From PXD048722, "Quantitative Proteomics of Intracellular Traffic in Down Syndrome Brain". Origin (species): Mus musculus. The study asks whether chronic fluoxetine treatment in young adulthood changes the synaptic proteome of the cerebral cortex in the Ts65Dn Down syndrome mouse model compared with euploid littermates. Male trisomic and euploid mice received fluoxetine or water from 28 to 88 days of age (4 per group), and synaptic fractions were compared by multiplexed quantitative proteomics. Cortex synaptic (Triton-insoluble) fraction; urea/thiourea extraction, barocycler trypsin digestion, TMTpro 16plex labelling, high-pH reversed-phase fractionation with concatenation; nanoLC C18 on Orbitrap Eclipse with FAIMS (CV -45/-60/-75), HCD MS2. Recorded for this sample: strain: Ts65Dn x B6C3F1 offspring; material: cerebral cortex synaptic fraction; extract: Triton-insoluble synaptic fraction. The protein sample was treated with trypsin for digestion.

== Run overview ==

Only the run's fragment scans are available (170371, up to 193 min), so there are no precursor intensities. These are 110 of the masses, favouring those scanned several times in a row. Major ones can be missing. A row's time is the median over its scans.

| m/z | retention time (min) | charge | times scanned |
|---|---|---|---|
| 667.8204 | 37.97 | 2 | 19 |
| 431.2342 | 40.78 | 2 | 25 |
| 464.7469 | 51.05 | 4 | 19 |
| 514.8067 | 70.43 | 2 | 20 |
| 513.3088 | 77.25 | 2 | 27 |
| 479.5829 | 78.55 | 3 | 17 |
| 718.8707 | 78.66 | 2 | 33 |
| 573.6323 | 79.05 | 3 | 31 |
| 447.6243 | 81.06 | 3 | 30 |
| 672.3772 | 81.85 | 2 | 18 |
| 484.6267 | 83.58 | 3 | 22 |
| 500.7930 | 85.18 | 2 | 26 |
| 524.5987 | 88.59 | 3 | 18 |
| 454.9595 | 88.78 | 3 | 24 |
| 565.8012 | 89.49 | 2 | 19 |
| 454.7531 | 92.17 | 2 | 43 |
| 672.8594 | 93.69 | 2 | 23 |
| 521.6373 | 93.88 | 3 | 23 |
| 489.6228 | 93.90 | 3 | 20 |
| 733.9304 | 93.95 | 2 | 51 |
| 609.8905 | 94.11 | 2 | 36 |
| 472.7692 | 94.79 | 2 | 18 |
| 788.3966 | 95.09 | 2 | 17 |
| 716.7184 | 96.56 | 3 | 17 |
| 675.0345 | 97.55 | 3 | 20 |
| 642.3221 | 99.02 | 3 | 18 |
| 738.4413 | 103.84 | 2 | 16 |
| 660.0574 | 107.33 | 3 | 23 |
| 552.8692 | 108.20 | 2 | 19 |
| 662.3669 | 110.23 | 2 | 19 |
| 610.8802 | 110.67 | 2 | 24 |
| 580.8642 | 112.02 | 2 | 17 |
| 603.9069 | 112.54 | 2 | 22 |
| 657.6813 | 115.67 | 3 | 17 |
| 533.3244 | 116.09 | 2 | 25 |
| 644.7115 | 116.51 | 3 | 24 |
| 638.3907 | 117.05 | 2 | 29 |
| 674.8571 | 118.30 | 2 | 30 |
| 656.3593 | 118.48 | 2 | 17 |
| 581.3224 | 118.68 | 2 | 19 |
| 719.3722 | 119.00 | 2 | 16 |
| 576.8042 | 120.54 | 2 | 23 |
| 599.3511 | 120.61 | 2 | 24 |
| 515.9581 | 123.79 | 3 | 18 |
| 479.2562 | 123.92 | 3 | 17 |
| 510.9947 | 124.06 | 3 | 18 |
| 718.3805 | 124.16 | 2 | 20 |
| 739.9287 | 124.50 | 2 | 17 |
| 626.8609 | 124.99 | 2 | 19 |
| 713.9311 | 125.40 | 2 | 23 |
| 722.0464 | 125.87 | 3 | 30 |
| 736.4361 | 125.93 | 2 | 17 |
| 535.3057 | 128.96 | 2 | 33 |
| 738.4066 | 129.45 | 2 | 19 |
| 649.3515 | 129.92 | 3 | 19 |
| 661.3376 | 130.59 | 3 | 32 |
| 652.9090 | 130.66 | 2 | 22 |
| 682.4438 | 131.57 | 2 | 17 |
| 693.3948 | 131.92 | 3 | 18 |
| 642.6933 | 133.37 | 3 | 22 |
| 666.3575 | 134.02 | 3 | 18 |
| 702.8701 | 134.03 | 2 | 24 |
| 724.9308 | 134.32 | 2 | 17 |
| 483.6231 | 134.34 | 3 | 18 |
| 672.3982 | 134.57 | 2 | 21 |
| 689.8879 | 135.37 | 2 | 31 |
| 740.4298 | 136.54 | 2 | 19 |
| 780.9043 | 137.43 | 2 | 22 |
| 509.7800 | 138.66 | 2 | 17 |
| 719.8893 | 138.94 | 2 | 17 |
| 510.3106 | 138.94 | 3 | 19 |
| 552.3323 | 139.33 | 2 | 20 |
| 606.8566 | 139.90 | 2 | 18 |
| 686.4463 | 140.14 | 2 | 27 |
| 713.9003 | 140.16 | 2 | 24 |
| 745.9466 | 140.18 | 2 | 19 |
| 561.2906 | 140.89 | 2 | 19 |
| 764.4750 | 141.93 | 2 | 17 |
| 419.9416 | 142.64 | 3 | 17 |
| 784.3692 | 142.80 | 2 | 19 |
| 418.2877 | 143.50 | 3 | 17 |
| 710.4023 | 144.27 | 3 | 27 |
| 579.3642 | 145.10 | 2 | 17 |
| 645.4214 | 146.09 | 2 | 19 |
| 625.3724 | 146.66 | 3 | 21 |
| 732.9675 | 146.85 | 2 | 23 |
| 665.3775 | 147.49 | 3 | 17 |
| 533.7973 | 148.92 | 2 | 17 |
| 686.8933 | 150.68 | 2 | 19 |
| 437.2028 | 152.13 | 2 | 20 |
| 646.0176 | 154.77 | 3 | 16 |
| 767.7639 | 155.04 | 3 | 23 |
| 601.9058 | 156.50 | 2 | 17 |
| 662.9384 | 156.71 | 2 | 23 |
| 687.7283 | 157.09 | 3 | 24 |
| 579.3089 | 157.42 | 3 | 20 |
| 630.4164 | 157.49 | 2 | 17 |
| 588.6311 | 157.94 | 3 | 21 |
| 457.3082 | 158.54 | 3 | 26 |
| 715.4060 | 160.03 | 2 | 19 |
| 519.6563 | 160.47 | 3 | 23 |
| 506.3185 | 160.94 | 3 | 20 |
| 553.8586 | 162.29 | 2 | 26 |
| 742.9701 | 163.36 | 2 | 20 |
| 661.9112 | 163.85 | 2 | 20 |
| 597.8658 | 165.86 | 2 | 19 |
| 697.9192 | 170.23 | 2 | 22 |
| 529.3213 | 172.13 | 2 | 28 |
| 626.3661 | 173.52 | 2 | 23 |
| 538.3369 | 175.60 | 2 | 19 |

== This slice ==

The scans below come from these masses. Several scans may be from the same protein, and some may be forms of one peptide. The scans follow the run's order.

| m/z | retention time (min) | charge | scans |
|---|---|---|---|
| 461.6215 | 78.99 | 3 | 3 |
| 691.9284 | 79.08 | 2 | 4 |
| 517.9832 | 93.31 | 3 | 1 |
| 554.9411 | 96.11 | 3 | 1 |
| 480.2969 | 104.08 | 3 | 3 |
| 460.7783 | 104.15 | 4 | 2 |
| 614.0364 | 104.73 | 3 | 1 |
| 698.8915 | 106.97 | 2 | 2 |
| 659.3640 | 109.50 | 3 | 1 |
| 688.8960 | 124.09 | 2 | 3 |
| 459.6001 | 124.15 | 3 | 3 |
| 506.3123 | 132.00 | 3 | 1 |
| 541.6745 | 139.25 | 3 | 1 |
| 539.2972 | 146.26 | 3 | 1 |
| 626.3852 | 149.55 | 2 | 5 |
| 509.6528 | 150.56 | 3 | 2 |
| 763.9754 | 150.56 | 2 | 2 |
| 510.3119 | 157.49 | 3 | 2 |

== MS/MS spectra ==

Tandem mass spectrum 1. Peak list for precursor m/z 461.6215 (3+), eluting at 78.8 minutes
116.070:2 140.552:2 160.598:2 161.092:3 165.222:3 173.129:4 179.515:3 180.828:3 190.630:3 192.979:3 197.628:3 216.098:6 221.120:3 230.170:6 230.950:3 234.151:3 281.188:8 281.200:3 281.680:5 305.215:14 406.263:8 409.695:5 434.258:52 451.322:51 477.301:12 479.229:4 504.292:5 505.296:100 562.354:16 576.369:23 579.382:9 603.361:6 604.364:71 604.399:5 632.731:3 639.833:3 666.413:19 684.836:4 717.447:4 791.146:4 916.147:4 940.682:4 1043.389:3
Proposed sequence: (+304.21)-EAVISQK(+304.21)
Match confidence: 0.50
Alternatives: (+304.21)-EAVLSQK(+304.21), probability 0.50
These differ only by I and L, which have the same mass.
Marked peaks, taking the likeliest candidate: 451.322 y1, 579.382 y2, 666.413 y3, 434.258 b1, 505.296 b2, 604.364 b3, 717.447 b4, 562.354 y2-NH3, 281.680 y2-NH3++, 406.263 a1, 477.301 a2, 576.369 a3, 216.098 internal-SQ, 305.215 tag ion

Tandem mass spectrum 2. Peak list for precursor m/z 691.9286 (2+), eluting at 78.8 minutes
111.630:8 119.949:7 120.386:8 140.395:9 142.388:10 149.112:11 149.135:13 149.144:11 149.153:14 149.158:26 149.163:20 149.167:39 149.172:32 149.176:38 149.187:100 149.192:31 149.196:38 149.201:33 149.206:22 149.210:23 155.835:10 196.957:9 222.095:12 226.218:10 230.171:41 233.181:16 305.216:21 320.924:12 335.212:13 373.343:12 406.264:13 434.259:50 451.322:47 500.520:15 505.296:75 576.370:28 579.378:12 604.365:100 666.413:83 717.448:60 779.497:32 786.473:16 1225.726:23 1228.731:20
Proposed sequence: (+304.21)-EAVISQK(+304.21)
Match confidence: 0.50
Alternatives: (+304.21)-EAVLSQK(+304.21), probability 0.50
These differ only by I and L, which have the same mass.
Marked peaks, taking the likeliest candidate: 451.322 y1, 579.378 y2, 666.413 y3, 779.497 y4, 434.259 b1, 505.296 b2, 604.365 b3, 717.448 b4, 786.473 b5-H2O, 406.264 a1, 576.370 a3, 305.216 tag ion

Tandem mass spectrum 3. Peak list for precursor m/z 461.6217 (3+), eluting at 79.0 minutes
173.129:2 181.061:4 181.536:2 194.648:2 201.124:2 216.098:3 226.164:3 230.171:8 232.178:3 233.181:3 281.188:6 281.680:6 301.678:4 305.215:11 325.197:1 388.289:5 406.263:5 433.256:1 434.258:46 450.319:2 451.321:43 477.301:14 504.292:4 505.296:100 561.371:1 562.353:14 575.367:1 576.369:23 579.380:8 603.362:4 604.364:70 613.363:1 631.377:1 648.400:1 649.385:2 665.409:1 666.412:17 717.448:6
Proposed sequence: (+304.21)-EAVISQK(+304.21)
Match confidence: 0.50
Alternatives: (+304.21)-EAVLSQK(+304.21), probability 0.50
These differ only by I and L, which have the same mass.
Marked peaks, taking the likeliest candidate: 451.321 y1, 226.164 y1++, 579.380 y2, 666.412 y3, 434.258 b1, 505.296 b2, 604.364 b3, 717.448 b4, 561.371 y2-H2O, 562.353 y2-NH3, 281.680 y2-NH3++, 648.400 y3-H2O, 649.385 y3-NH3, 325.197 y3-NH3++, 406.263 a1, 477.301 a2, 576.369 a3, 173.129 internal-IS-CO, 201.124 internal-IS, 216.098 internal-SQ, 305.215 tag ion

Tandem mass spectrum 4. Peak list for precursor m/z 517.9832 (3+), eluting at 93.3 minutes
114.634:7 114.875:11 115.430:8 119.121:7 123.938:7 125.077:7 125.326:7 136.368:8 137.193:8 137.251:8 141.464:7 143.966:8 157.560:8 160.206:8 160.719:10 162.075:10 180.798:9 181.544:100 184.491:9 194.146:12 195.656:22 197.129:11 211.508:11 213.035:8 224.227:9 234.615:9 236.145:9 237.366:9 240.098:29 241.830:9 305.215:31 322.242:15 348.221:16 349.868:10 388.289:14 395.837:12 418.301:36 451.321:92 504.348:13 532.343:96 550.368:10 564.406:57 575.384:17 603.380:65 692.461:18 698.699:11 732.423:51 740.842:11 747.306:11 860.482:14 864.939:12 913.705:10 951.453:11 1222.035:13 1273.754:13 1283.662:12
Proposed sequence: (+304.21)-INAEQQLK(+304.21)
Match confidence: 0.99
Alternatives: -
Marked peaks: 451.321 y1, 564.406 y2, 692.461 y3, 418.301 b1, 532.343 b2, 603.380 b3, 732.423 b4, 860.482 b5, 504.348 a2, 575.384 a3, 305.215 tag ion

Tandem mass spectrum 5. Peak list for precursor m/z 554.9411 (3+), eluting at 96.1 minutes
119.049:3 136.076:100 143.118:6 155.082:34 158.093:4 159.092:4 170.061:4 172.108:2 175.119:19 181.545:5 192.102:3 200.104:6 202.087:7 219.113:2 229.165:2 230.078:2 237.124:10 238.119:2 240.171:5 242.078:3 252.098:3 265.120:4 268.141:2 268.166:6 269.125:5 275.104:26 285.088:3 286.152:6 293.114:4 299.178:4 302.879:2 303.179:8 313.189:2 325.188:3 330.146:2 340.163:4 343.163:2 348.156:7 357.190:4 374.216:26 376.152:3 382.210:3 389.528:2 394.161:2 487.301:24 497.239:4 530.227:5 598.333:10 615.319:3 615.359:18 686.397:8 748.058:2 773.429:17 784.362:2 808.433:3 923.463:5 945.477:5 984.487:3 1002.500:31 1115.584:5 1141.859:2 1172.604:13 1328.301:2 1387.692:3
Proposed sequence: (+42.01)-SYTPGIGGDSAQLAQR
Match confidence: 0.99
Alternatives: -
Marked peaks: 175.119 y1, 303.179 y2, 374.216 y3, 487.301 y4, 615.359 y5, 686.397 y6, 773.429 y7, 945.477 y9, 1002.500 y10, 1115.584 y11, 1172.604 y12, 293.114 b2, 394.161 b3, 158.093 y1-NH3, 286.152 y2-NH3, 357.190 y3-NH3, 598.333 y5-NH3, 984.487 y10-H2O, 275.104 b2-H2O, 376.152 b3-H2O, 530.227 b5-H2O, 265.120 a2, 155.082 internal-PG, 172.108 internal-AQ-CO, 200.104 internal-AQ, 230.078 internal-GGD, 268.166 internal-PGI, 313.189 internal-AQL, 325.188 internal-PGIG, 343.163 internal-IGGD, 382.210 internal-PGIGG, 497.239 internal-PGIGGD, 136.076 Imm-Y

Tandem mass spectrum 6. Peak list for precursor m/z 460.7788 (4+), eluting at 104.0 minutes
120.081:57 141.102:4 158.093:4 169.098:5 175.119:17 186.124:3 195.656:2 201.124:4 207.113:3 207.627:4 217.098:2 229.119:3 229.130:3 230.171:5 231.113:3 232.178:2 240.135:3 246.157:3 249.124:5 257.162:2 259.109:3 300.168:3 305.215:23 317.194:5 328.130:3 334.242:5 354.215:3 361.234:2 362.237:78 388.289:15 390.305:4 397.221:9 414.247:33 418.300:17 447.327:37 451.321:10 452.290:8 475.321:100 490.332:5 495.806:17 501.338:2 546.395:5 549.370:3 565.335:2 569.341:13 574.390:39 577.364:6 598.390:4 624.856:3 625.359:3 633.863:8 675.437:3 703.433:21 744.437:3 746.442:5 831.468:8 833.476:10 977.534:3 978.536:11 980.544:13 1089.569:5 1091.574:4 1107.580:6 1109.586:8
Proposed sequence: (+304.21)-GIVEFSGK(+304.21)PAAR
Match confidence: 0.99
Alternatives: -
Marked peaks: 175.119 y1, 246.157 y2, 317.194 y3, 414.247 y4, 207.627 y4++, 452.290 y6++, 495.806 y7++, 569.341 y8++, 633.863 y9++, 362.237 b1, 475.321 b2, 574.390 b3, 703.433 b4, 158.093 y1-NH3, 229.130 y2-NH3, 300.168 y3-NH3, 397.221 y4-NH3, 624.856 y9-H2O++, 334.242 a1, 447.327 a2, 546.395 a3, 675.437 a4, 141.102 internal-PA-CO, 169.098 internal-PA, 201.124 internal-VE-CO, 229.119 internal-VE, 240.135 internal-PAA, 490.332 internal-GK(+304.21), 577.364 internal-SGK(+304.21), 120.081 Imm-F, 305.215 tag ion, 625.359 y9-H2O++ M+1

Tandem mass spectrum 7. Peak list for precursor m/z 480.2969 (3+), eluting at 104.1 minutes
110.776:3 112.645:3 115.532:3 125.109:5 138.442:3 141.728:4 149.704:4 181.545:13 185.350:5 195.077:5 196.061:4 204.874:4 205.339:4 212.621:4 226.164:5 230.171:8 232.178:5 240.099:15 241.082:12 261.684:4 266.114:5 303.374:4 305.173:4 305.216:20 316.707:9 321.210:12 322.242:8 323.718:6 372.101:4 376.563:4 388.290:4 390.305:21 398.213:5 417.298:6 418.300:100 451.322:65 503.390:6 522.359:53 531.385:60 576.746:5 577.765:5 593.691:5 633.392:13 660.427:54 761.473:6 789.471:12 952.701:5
Proposed sequence: (+304.21)-LLEEQAK(+304.21)
Match confidence: 0.95
Alternatives: -
Marked peaks: 451.322 y1, 226.164 y1++, 522.359 y2, 261.684 y2++, 418.300 b1, 531.385 b2, 660.427 b3, 789.471 b4, 633.392 y3-NH3, 390.305 a1, 503.390 a2, 761.473 a4, 305.216 tag ion

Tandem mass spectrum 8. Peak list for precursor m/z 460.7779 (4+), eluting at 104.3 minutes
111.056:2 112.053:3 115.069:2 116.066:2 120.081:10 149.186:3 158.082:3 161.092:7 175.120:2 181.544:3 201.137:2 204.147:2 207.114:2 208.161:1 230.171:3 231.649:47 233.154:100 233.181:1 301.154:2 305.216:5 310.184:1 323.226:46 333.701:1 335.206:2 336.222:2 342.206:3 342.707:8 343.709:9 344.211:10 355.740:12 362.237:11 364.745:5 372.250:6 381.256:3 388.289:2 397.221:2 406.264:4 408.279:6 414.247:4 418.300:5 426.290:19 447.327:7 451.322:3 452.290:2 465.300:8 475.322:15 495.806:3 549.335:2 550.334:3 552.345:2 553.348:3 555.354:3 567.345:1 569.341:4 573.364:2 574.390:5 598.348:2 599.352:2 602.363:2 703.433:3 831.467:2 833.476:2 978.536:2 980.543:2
Same precursor as scan 6 and at about the same time. Shared peaks include scan 6's b2, b3, b4, y1, y4, y6++, y7++ and y8++.
Proposed sequence: (+304.21)-GIVEFSGK(+304.21)PAAR
Match confidence: 0.99
Alternatives: -
Marked peaks: 175.120 y1, 414.247 y4, 452.290 y6++, 495.806 y7++, 569.341 y8++, 362.237 b1, 475.322 b2, 574.390 b3, 703.433 b4, 115.069 y2-NH3++, 397.221 y4-NH3, 447.327 a2, 120.081 Imm-F, 305.216 tag ion

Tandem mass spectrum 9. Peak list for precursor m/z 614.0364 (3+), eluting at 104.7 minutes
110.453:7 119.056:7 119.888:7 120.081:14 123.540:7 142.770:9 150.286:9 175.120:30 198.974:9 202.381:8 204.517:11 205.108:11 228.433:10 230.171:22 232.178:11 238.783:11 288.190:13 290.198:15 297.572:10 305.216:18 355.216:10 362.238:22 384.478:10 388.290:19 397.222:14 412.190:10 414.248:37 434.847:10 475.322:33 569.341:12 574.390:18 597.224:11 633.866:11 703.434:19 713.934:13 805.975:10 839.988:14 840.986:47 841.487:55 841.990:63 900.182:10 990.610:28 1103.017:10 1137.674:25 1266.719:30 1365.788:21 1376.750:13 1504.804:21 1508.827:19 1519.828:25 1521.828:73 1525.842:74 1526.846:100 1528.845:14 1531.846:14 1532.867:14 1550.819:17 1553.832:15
The same neutral mass as scan 6, at another charge. The peaks in common include that scan's b1, b2, b3, b4, y1, y4, y8++ and y9++.
Proposed sequence: (+304.21)-GIVEFSGK(+304.21)PAAR
Match confidence: 0.99
Alternatives: -
Marked peaks: 175.120 y1, 414.248 y4, 990.610 y7, 1137.674 y8, 569.341 y8++, 1266.719 y9, 633.866 y9++, 1365.788 y10, 362.238 b1, 475.322 b2, 574.390 b3, 703.434 b4, 713.934 b8++, 397.222 y4-NH3, 120.081 Imm-F, 305.216 tag ion

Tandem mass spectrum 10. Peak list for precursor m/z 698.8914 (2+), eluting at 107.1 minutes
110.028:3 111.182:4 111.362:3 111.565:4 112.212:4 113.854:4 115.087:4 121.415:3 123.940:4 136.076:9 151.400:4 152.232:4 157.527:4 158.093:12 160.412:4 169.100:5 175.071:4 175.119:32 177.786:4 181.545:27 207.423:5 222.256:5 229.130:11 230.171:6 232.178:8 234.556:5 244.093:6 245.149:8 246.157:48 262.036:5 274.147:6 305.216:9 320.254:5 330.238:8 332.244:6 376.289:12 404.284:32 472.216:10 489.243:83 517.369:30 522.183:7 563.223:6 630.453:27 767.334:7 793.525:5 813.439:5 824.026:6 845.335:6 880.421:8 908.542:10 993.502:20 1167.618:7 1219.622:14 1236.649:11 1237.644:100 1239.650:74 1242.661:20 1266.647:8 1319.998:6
Proposed sequence: (+304.21)-VLIYDNEAR
Match confidence: 0.99
Alternatives: -
Marked peaks: 175.119 y1, 246.157 y2, 489.243 y4, 767.334 y6, 880.421 y7, 993.502 y8, 404.284 b1, 517.369 b2, 630.453 b3, 908.542 b5, 158.093 y1-NH3, 229.130 y2-NH3, 472.216 y4-NH3, 376.289 a1, 244.093 internal-NE, 522.183 internal-YDNE, 136.076 Imm-Y, 305.216 tag ion

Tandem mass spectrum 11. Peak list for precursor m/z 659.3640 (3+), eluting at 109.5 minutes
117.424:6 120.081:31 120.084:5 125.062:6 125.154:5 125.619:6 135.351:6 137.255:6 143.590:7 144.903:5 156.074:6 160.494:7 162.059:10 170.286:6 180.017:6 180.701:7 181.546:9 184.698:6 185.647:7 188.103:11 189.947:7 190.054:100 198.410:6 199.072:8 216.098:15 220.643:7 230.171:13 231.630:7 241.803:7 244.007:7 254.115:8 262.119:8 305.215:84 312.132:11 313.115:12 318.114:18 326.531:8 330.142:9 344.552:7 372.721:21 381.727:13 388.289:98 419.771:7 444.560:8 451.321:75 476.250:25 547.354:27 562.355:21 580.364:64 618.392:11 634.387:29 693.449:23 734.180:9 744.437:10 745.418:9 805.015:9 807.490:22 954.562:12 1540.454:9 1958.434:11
Proposed sequence: (+42.01)-M(+15.99)QSNK(+304.21)AFNLEK(+304.21)
Match confidence: 0.99
Alternatives: -
Marked peaks: 451.321 y1, 580.364 y2, 693.449 y3, 807.490 y4, 954.562 y5, 190.054 b1, 318.114 b2, 476.250 b5++, 562.355 y2-H2O, 254.115 b2-CH4SO, 162.059 a1, 312.132 internal-QSN-H2O, 330.142 internal-QSN, 618.392 internal-NK(+304.21)A, 634.387 internal-SNK(+304.21), 120.081 Imm-F, 305.215 tag ion

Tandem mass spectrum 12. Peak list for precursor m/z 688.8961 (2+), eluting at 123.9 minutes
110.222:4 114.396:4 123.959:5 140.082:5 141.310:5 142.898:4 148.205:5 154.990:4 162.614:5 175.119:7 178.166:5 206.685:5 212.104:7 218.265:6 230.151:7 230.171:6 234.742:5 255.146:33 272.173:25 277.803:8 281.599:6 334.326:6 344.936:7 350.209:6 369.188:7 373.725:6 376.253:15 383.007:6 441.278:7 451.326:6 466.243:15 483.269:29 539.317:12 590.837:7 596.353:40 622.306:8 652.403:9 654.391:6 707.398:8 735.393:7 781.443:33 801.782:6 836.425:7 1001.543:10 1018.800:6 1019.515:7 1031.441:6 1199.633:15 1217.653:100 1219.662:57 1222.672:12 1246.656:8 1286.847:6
Proposed sequence: (+304.21)-AYLEIPNPR
Match confidence: 0.99
Alternatives: -
Marked peaks: 175.119 y1, 272.173 y2, 483.269 y4, 596.353 y5, 1001.543 y8, 376.253 b1, 539.317 b2, 652.403 b3, 781.443 b4, 255.146 y2-NH3, 369.188 y3-NH3, 466.243 y4-NH3

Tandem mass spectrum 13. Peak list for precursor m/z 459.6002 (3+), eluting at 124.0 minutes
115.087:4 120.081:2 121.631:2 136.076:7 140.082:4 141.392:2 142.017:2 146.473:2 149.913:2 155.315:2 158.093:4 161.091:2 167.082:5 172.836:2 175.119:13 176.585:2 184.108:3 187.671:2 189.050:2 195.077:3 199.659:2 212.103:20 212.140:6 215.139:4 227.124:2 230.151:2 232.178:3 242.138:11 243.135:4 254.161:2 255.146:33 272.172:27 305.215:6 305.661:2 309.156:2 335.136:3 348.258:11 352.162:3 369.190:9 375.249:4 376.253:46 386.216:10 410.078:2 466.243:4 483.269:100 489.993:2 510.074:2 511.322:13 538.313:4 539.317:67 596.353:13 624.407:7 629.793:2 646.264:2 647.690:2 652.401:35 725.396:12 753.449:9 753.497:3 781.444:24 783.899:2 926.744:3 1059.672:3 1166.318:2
The same neutral mass as scan 12, in a different charge state and at about the same time. Recurring here: that scan's b1, b2, b3, b4, y1, y2, y4 and y5.
Proposed sequence: (+304.21)-AYLEIPNPR
Match confidence: 0.99
Alternatives: -
Marked peaks: 175.119 y1, 272.172 y2, 386.216 y3, 483.269 y4, 242.138 y4++, 596.353 y5, 725.396 y6, 376.253 b1, 539.317 b2, 652.401 b3, 781.444 b4, 158.093 y1-NH3, 254.161 y2-H2O, 255.146 y2-NH3, 369.190 y3-NH3, 466.243 y4-NH3, 348.258 a1, 511.322 a2, 624.407 a3, 753.449 a4, 184.108 internal-PN-CO, 212.103 internal-PN, 215.139 internal-LE-CO, 243.135 internal-LE, 309.156 internal-PNP, 136.076 Imm-Y, 305.215 tag ion

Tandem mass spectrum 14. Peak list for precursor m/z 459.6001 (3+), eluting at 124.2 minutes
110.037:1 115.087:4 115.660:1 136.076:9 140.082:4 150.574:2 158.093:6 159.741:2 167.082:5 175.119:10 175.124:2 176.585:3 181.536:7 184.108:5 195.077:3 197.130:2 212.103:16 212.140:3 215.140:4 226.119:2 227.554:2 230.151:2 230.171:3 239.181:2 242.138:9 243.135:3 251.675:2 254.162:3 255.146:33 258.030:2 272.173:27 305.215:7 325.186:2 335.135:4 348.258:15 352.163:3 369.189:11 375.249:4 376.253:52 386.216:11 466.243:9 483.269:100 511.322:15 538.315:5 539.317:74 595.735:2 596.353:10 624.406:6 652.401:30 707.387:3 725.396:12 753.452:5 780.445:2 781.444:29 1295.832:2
The same precursor as scan 13 and at about the same time. Recurring here: that scan's b4, y1, y2, y3, y4, y4++, y5 and y6.
Proposed sequence: (+304.21)-AYLEIPNPR
Match confidence: 0.99
Alternatives: -
Marked peaks: 175.119 y1, 272.173 y2, 386.216 y3, 483.269 y4, 242.138 y4++, 596.353 y5, 725.396 y6, 376.253 b1, 539.317 b2, 652.401 b3, 781.444 b4, 158.093 y1-NH3, 254.162 y2-H2O, 255.146 y2-NH3, 369.189 y3-NH3, 466.243 y4-NH3, 707.387 y6-H2O, 348.258 a1, 511.322 a2, 624.406 a3, 753.452 a4, 184.108 internal-PN-CO, 212.103 internal-PN, 215.140 internal-LE-CO, 243.135 internal-LE, 325.186 internal-IPN, 136.076 Imm-Y, 305.215 tag ion

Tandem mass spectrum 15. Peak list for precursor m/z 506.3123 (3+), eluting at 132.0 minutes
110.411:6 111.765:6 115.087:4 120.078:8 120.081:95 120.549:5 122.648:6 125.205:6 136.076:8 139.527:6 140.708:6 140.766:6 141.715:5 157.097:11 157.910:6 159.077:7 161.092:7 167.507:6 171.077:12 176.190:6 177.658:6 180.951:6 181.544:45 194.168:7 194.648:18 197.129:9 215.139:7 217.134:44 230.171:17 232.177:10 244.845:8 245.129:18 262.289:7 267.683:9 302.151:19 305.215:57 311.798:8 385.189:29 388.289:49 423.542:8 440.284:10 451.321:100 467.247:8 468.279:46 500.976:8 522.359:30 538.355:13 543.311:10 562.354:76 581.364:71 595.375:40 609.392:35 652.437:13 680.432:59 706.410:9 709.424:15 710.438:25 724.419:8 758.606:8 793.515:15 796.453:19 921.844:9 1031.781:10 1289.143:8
Proposed sequence: (+304.21)-YIVLEGSK(+304.21)
Match confidence: 0.99
Alternatives: -
Marked peaks: 451.321 y1, 538.355 y2, 595.375 y3, 724.419 y4, 468.279 b1, 581.364 b2, 680.432 b3, 793.515 b4, 706.410 y4-H2O, 440.284 a1, 652.437 a3, 136.076 Imm-Y, 305.215 tag ion

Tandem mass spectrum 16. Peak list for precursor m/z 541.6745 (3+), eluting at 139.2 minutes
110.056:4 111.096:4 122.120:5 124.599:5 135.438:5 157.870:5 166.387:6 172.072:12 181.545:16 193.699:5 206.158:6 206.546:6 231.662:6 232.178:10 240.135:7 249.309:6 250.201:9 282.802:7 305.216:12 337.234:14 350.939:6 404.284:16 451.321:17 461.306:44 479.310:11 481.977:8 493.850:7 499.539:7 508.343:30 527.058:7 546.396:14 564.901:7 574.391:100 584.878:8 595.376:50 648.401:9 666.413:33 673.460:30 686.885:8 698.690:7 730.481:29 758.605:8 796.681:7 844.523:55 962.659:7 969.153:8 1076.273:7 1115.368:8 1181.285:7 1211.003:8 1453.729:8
Proposed sequence: (+304.21)-VGIVGNLASGK(+304.21)
Match confidence: 0.99
Alternatives: -
Marked peaks: 451.321 y1, 508.343 y2, 595.376 y3, 666.413 y4, 404.284 b1, 461.306 b2, 574.391 b3, 673.460 b4, 730.481 b5, 844.523 b6, 648.401 y4-H2O, 546.396 a3, 172.072 internal-GN, 305.216 tag ion

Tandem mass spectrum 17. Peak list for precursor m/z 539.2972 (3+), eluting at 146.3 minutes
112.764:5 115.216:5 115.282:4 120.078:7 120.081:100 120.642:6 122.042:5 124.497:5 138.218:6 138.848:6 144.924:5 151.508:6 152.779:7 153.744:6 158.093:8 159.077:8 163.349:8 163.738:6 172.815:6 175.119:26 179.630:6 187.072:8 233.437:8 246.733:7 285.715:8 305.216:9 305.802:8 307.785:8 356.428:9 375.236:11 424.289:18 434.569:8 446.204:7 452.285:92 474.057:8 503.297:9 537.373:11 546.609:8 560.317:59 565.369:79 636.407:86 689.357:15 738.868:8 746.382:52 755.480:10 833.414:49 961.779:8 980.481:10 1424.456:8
Proposed sequence: (+304.21)-FIAFSGEGQSLR
Match confidence: 0.99
Alternatives: -
Marked peaks: 175.119 y1, 375.236 y3, 503.297 y4, 560.317 y5, 689.357 y6, 746.382 y7, 833.414 y8, 980.481 y9, 452.285 b1, 565.369 b2, 636.407 b3, 158.093 y1-NH3, 424.289 a1, 537.373 a2, 159.077 internal-GE-CO, 187.072 internal-GE, 120.081 Imm-F, 305.216 tag ion

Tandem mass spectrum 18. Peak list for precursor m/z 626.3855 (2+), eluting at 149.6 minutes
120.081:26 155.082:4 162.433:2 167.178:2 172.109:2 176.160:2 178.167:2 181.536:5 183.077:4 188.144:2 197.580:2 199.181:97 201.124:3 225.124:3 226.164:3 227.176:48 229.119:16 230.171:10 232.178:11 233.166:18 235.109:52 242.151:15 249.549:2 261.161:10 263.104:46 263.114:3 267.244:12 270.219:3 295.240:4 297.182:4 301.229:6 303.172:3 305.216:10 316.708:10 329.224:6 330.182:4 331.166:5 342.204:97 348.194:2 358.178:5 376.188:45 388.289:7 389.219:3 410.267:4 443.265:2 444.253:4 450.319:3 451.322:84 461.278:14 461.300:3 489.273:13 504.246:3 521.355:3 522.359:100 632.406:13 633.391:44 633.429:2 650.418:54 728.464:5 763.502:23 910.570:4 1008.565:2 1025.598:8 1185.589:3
Proposed sequence: LIDFLQAK(+304.21)
Match confidence: 0.99
Alternatives: -
Marked peaks: 451.322 y1, 522.359 y2, 650.418 y3, 763.502 y4, 910.570 y5, 1025.598 y6, 227.176 b2, 342.204 b3, 489.273 b4, 632.406 y3-H2O, 633.391 y3-NH3, 1008.565 y6-NH3, 199.181 a2, 461.278 a4, 201.124 internal-ID-CO, 229.119 internal-ID, 233.166 internal-FL-CO, 235.109 internal-DF-CO, 242.151 internal-LQ, 261.161 internal-FL, 263.104 internal-DF, 376.188 internal-IDF, 389.219 internal-FLQ, 504.246 internal-DFLQ, 120.081 Imm-F, 305.216 tag ion

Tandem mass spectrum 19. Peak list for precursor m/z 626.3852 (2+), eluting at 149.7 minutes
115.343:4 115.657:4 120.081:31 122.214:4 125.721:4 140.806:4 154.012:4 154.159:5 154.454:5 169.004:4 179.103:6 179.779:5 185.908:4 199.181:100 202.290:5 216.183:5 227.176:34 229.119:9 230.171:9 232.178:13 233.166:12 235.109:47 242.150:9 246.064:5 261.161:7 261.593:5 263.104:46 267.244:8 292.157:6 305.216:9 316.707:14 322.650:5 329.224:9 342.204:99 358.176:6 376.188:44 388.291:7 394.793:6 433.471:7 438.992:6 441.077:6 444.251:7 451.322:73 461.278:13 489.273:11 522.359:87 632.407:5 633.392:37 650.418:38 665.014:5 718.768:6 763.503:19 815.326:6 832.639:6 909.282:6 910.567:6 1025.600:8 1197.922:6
Same precursor as scan 18 and at about the same time. The peaks in common include that scan's b3, b4, y1, y2, y3, y4, y5 and y6.
Proposed sequence: LIDFLQAK(+304.21)
Match confidence: 0.99
Alternatives: -
Marked peaks: 451.322 y1, 522.359 y2, 650.418 y3, 763.503 y4, 910.567 y5, 1025.600 y6, 227.176 b2, 342.204 b3, 489.273 b4, 632.407 y3-H2O, 633.392 y3-NH3, 199.181 a2, 461.278 a4, 229.119 internal-ID, 233.166 internal-FL-CO, 235.109 internal-DF-CO, 242.150 internal-LQ, 261.161 internal-FL, 263.104 internal-DF, 376.188 internal-IDF, 120.081 Imm-F, 305.216 tag ion

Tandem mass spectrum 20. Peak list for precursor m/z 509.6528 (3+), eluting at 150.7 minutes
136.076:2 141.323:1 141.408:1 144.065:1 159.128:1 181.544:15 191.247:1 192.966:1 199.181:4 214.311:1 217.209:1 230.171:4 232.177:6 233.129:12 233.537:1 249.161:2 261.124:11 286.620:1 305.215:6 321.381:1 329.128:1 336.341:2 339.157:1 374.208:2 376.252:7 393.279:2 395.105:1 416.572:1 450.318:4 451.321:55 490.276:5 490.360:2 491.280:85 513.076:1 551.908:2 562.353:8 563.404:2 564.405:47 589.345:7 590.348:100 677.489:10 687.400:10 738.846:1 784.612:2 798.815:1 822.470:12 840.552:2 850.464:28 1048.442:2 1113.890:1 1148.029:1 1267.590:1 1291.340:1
Proposed sequence: (+304.21)-ADVPYILK(+304.21)
Match confidence: 0.99
Alternatives: -
Marked peaks: 451.321 y1, 564.405 y2, 677.489 y3, 840.552 y4, 376.252 b1, 491.280 b2, 590.348 b3, 687.400 b4, 850.464 b5, 562.353 a3, 822.470 a5, 233.129 internal-PY-CO, 261.124 internal-PY, 374.208 internal-PYI, 136.076 Imm-Y, 305.215 tag ion

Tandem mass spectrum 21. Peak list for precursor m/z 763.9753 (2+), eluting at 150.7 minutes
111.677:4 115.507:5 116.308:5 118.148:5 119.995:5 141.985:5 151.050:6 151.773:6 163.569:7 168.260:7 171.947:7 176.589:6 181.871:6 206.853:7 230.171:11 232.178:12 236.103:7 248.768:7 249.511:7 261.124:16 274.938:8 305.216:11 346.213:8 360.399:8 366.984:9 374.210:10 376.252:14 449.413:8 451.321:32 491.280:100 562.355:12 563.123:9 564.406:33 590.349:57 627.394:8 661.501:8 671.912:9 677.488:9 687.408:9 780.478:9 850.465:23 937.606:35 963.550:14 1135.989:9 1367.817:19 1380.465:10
Same neutral mass as scan 20, at another charge and at about the same time. The peaks in common include that scan's b1, b2, b3, b4, b5, y1, y2 and y3.
Proposed sequence: (+304.21)-ADVPYILK(+304.21)
Match confidence: 0.99
Alternatives: -
Marked peaks: 451.321 y1, 564.406 y2, 677.488 y3, 937.606 y5, 376.252 b1, 491.280 b2, 590.349 b3, 687.408 b4, 850.465 b5, 963.550 b6, 562.355 a3, 261.124 internal-PY, 374.210 internal-PYI, 305.216 tag ion

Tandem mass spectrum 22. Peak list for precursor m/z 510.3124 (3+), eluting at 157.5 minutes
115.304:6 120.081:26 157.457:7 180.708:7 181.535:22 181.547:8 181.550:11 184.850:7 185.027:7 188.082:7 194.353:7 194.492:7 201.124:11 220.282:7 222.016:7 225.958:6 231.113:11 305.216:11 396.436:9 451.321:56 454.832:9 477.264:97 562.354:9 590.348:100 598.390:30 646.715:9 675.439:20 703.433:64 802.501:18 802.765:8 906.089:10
Proposed sequence: (+304.21)-GDLIVEFK(+304.21)
Match confidence: 0.99
Alternatives: -
Marked peaks: 451.321 y1, 598.390 y2, 477.264 b2, 590.348 b3, 703.433 b4, 802.501 b5, 562.354 a3, 675.439 a4, 120.081 Imm-F, 305.216 tag ion

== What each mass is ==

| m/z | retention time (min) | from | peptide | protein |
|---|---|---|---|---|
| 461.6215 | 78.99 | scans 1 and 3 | (+304.21)-EAVISQK(+304.21) (I or L uncertain) | Cit (or a close relative) |
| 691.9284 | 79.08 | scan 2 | (+304.21)-EAVISQK(+304.21) (I or L uncertain) | Cit (or a close relative) |
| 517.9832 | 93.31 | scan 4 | (+304.21)-INAEQQLK(+304.21) | Cit |
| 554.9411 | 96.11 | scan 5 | (+42.01)-SYTPGIGGDSAQLAQR | Stx7 |
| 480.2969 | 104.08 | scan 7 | (+304.21)-LLEEQAK(+304.21) | Cit (or a close relative) |
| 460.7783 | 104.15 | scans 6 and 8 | (+304.21)-GIVEFSGK(+304.21)PAAR | Nono |
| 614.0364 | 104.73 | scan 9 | (+304.21)-GIVEFSGK(+304.21)PAAR | Nono |
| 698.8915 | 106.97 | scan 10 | (+304.21)-VLIYDNEAR | Cit |
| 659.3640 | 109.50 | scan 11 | (+42.01)-M(+15.99)QSNK(+304.21)AFNLEK(+304.21) | Nono |
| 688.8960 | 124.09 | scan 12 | (+304.21)-AYLEIPNPR | Cit |
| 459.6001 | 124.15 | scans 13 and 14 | (+304.21)-AYLEIPNPR | Cit |
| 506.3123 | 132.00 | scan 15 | (+304.21)-YIVLEGSK(+304.21) | Cit |
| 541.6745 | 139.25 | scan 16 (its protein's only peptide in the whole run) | (+304.21)-VGIVGNLASGK(+304.21) | Agap1 (rests on one peptide) |
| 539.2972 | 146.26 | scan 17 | (+304.21)-FIAFSGEGQSLR | Ufd1 |
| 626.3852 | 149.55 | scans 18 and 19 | LIDFLQAK(+304.21) | Cit |
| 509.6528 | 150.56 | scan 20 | (+304.21)-ADVPYILK(+304.21) | Cit |
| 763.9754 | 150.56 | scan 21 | (+304.21)-ADVPYILK(+304.21) | Cit |
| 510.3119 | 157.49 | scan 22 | (+304.21)-GDLIVEFK(+304.21) | Dnajb5 |

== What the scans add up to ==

- Scans 1, 2, 3, 4, 7, 10, 12, 13, 14, 15, 18, 19, 20 and 21: 8 peptides of Citron Rho-interacting kinase (Cit, P49025). These scans cover residues 482-488, 629-636, 1193-1199, 1263-1270, 1493-1509, 1545-1552 and 1890-1898 of its 2055 residues. 2 of the peptides could also come from a close relative.
- Scans 6, 8, 9 and 11: 2 peptides of Non-POU domain-containing octamer-binding protein (Nono, Q99K48). These scans cover residues 1-11 and 193-204 of its 473 residues.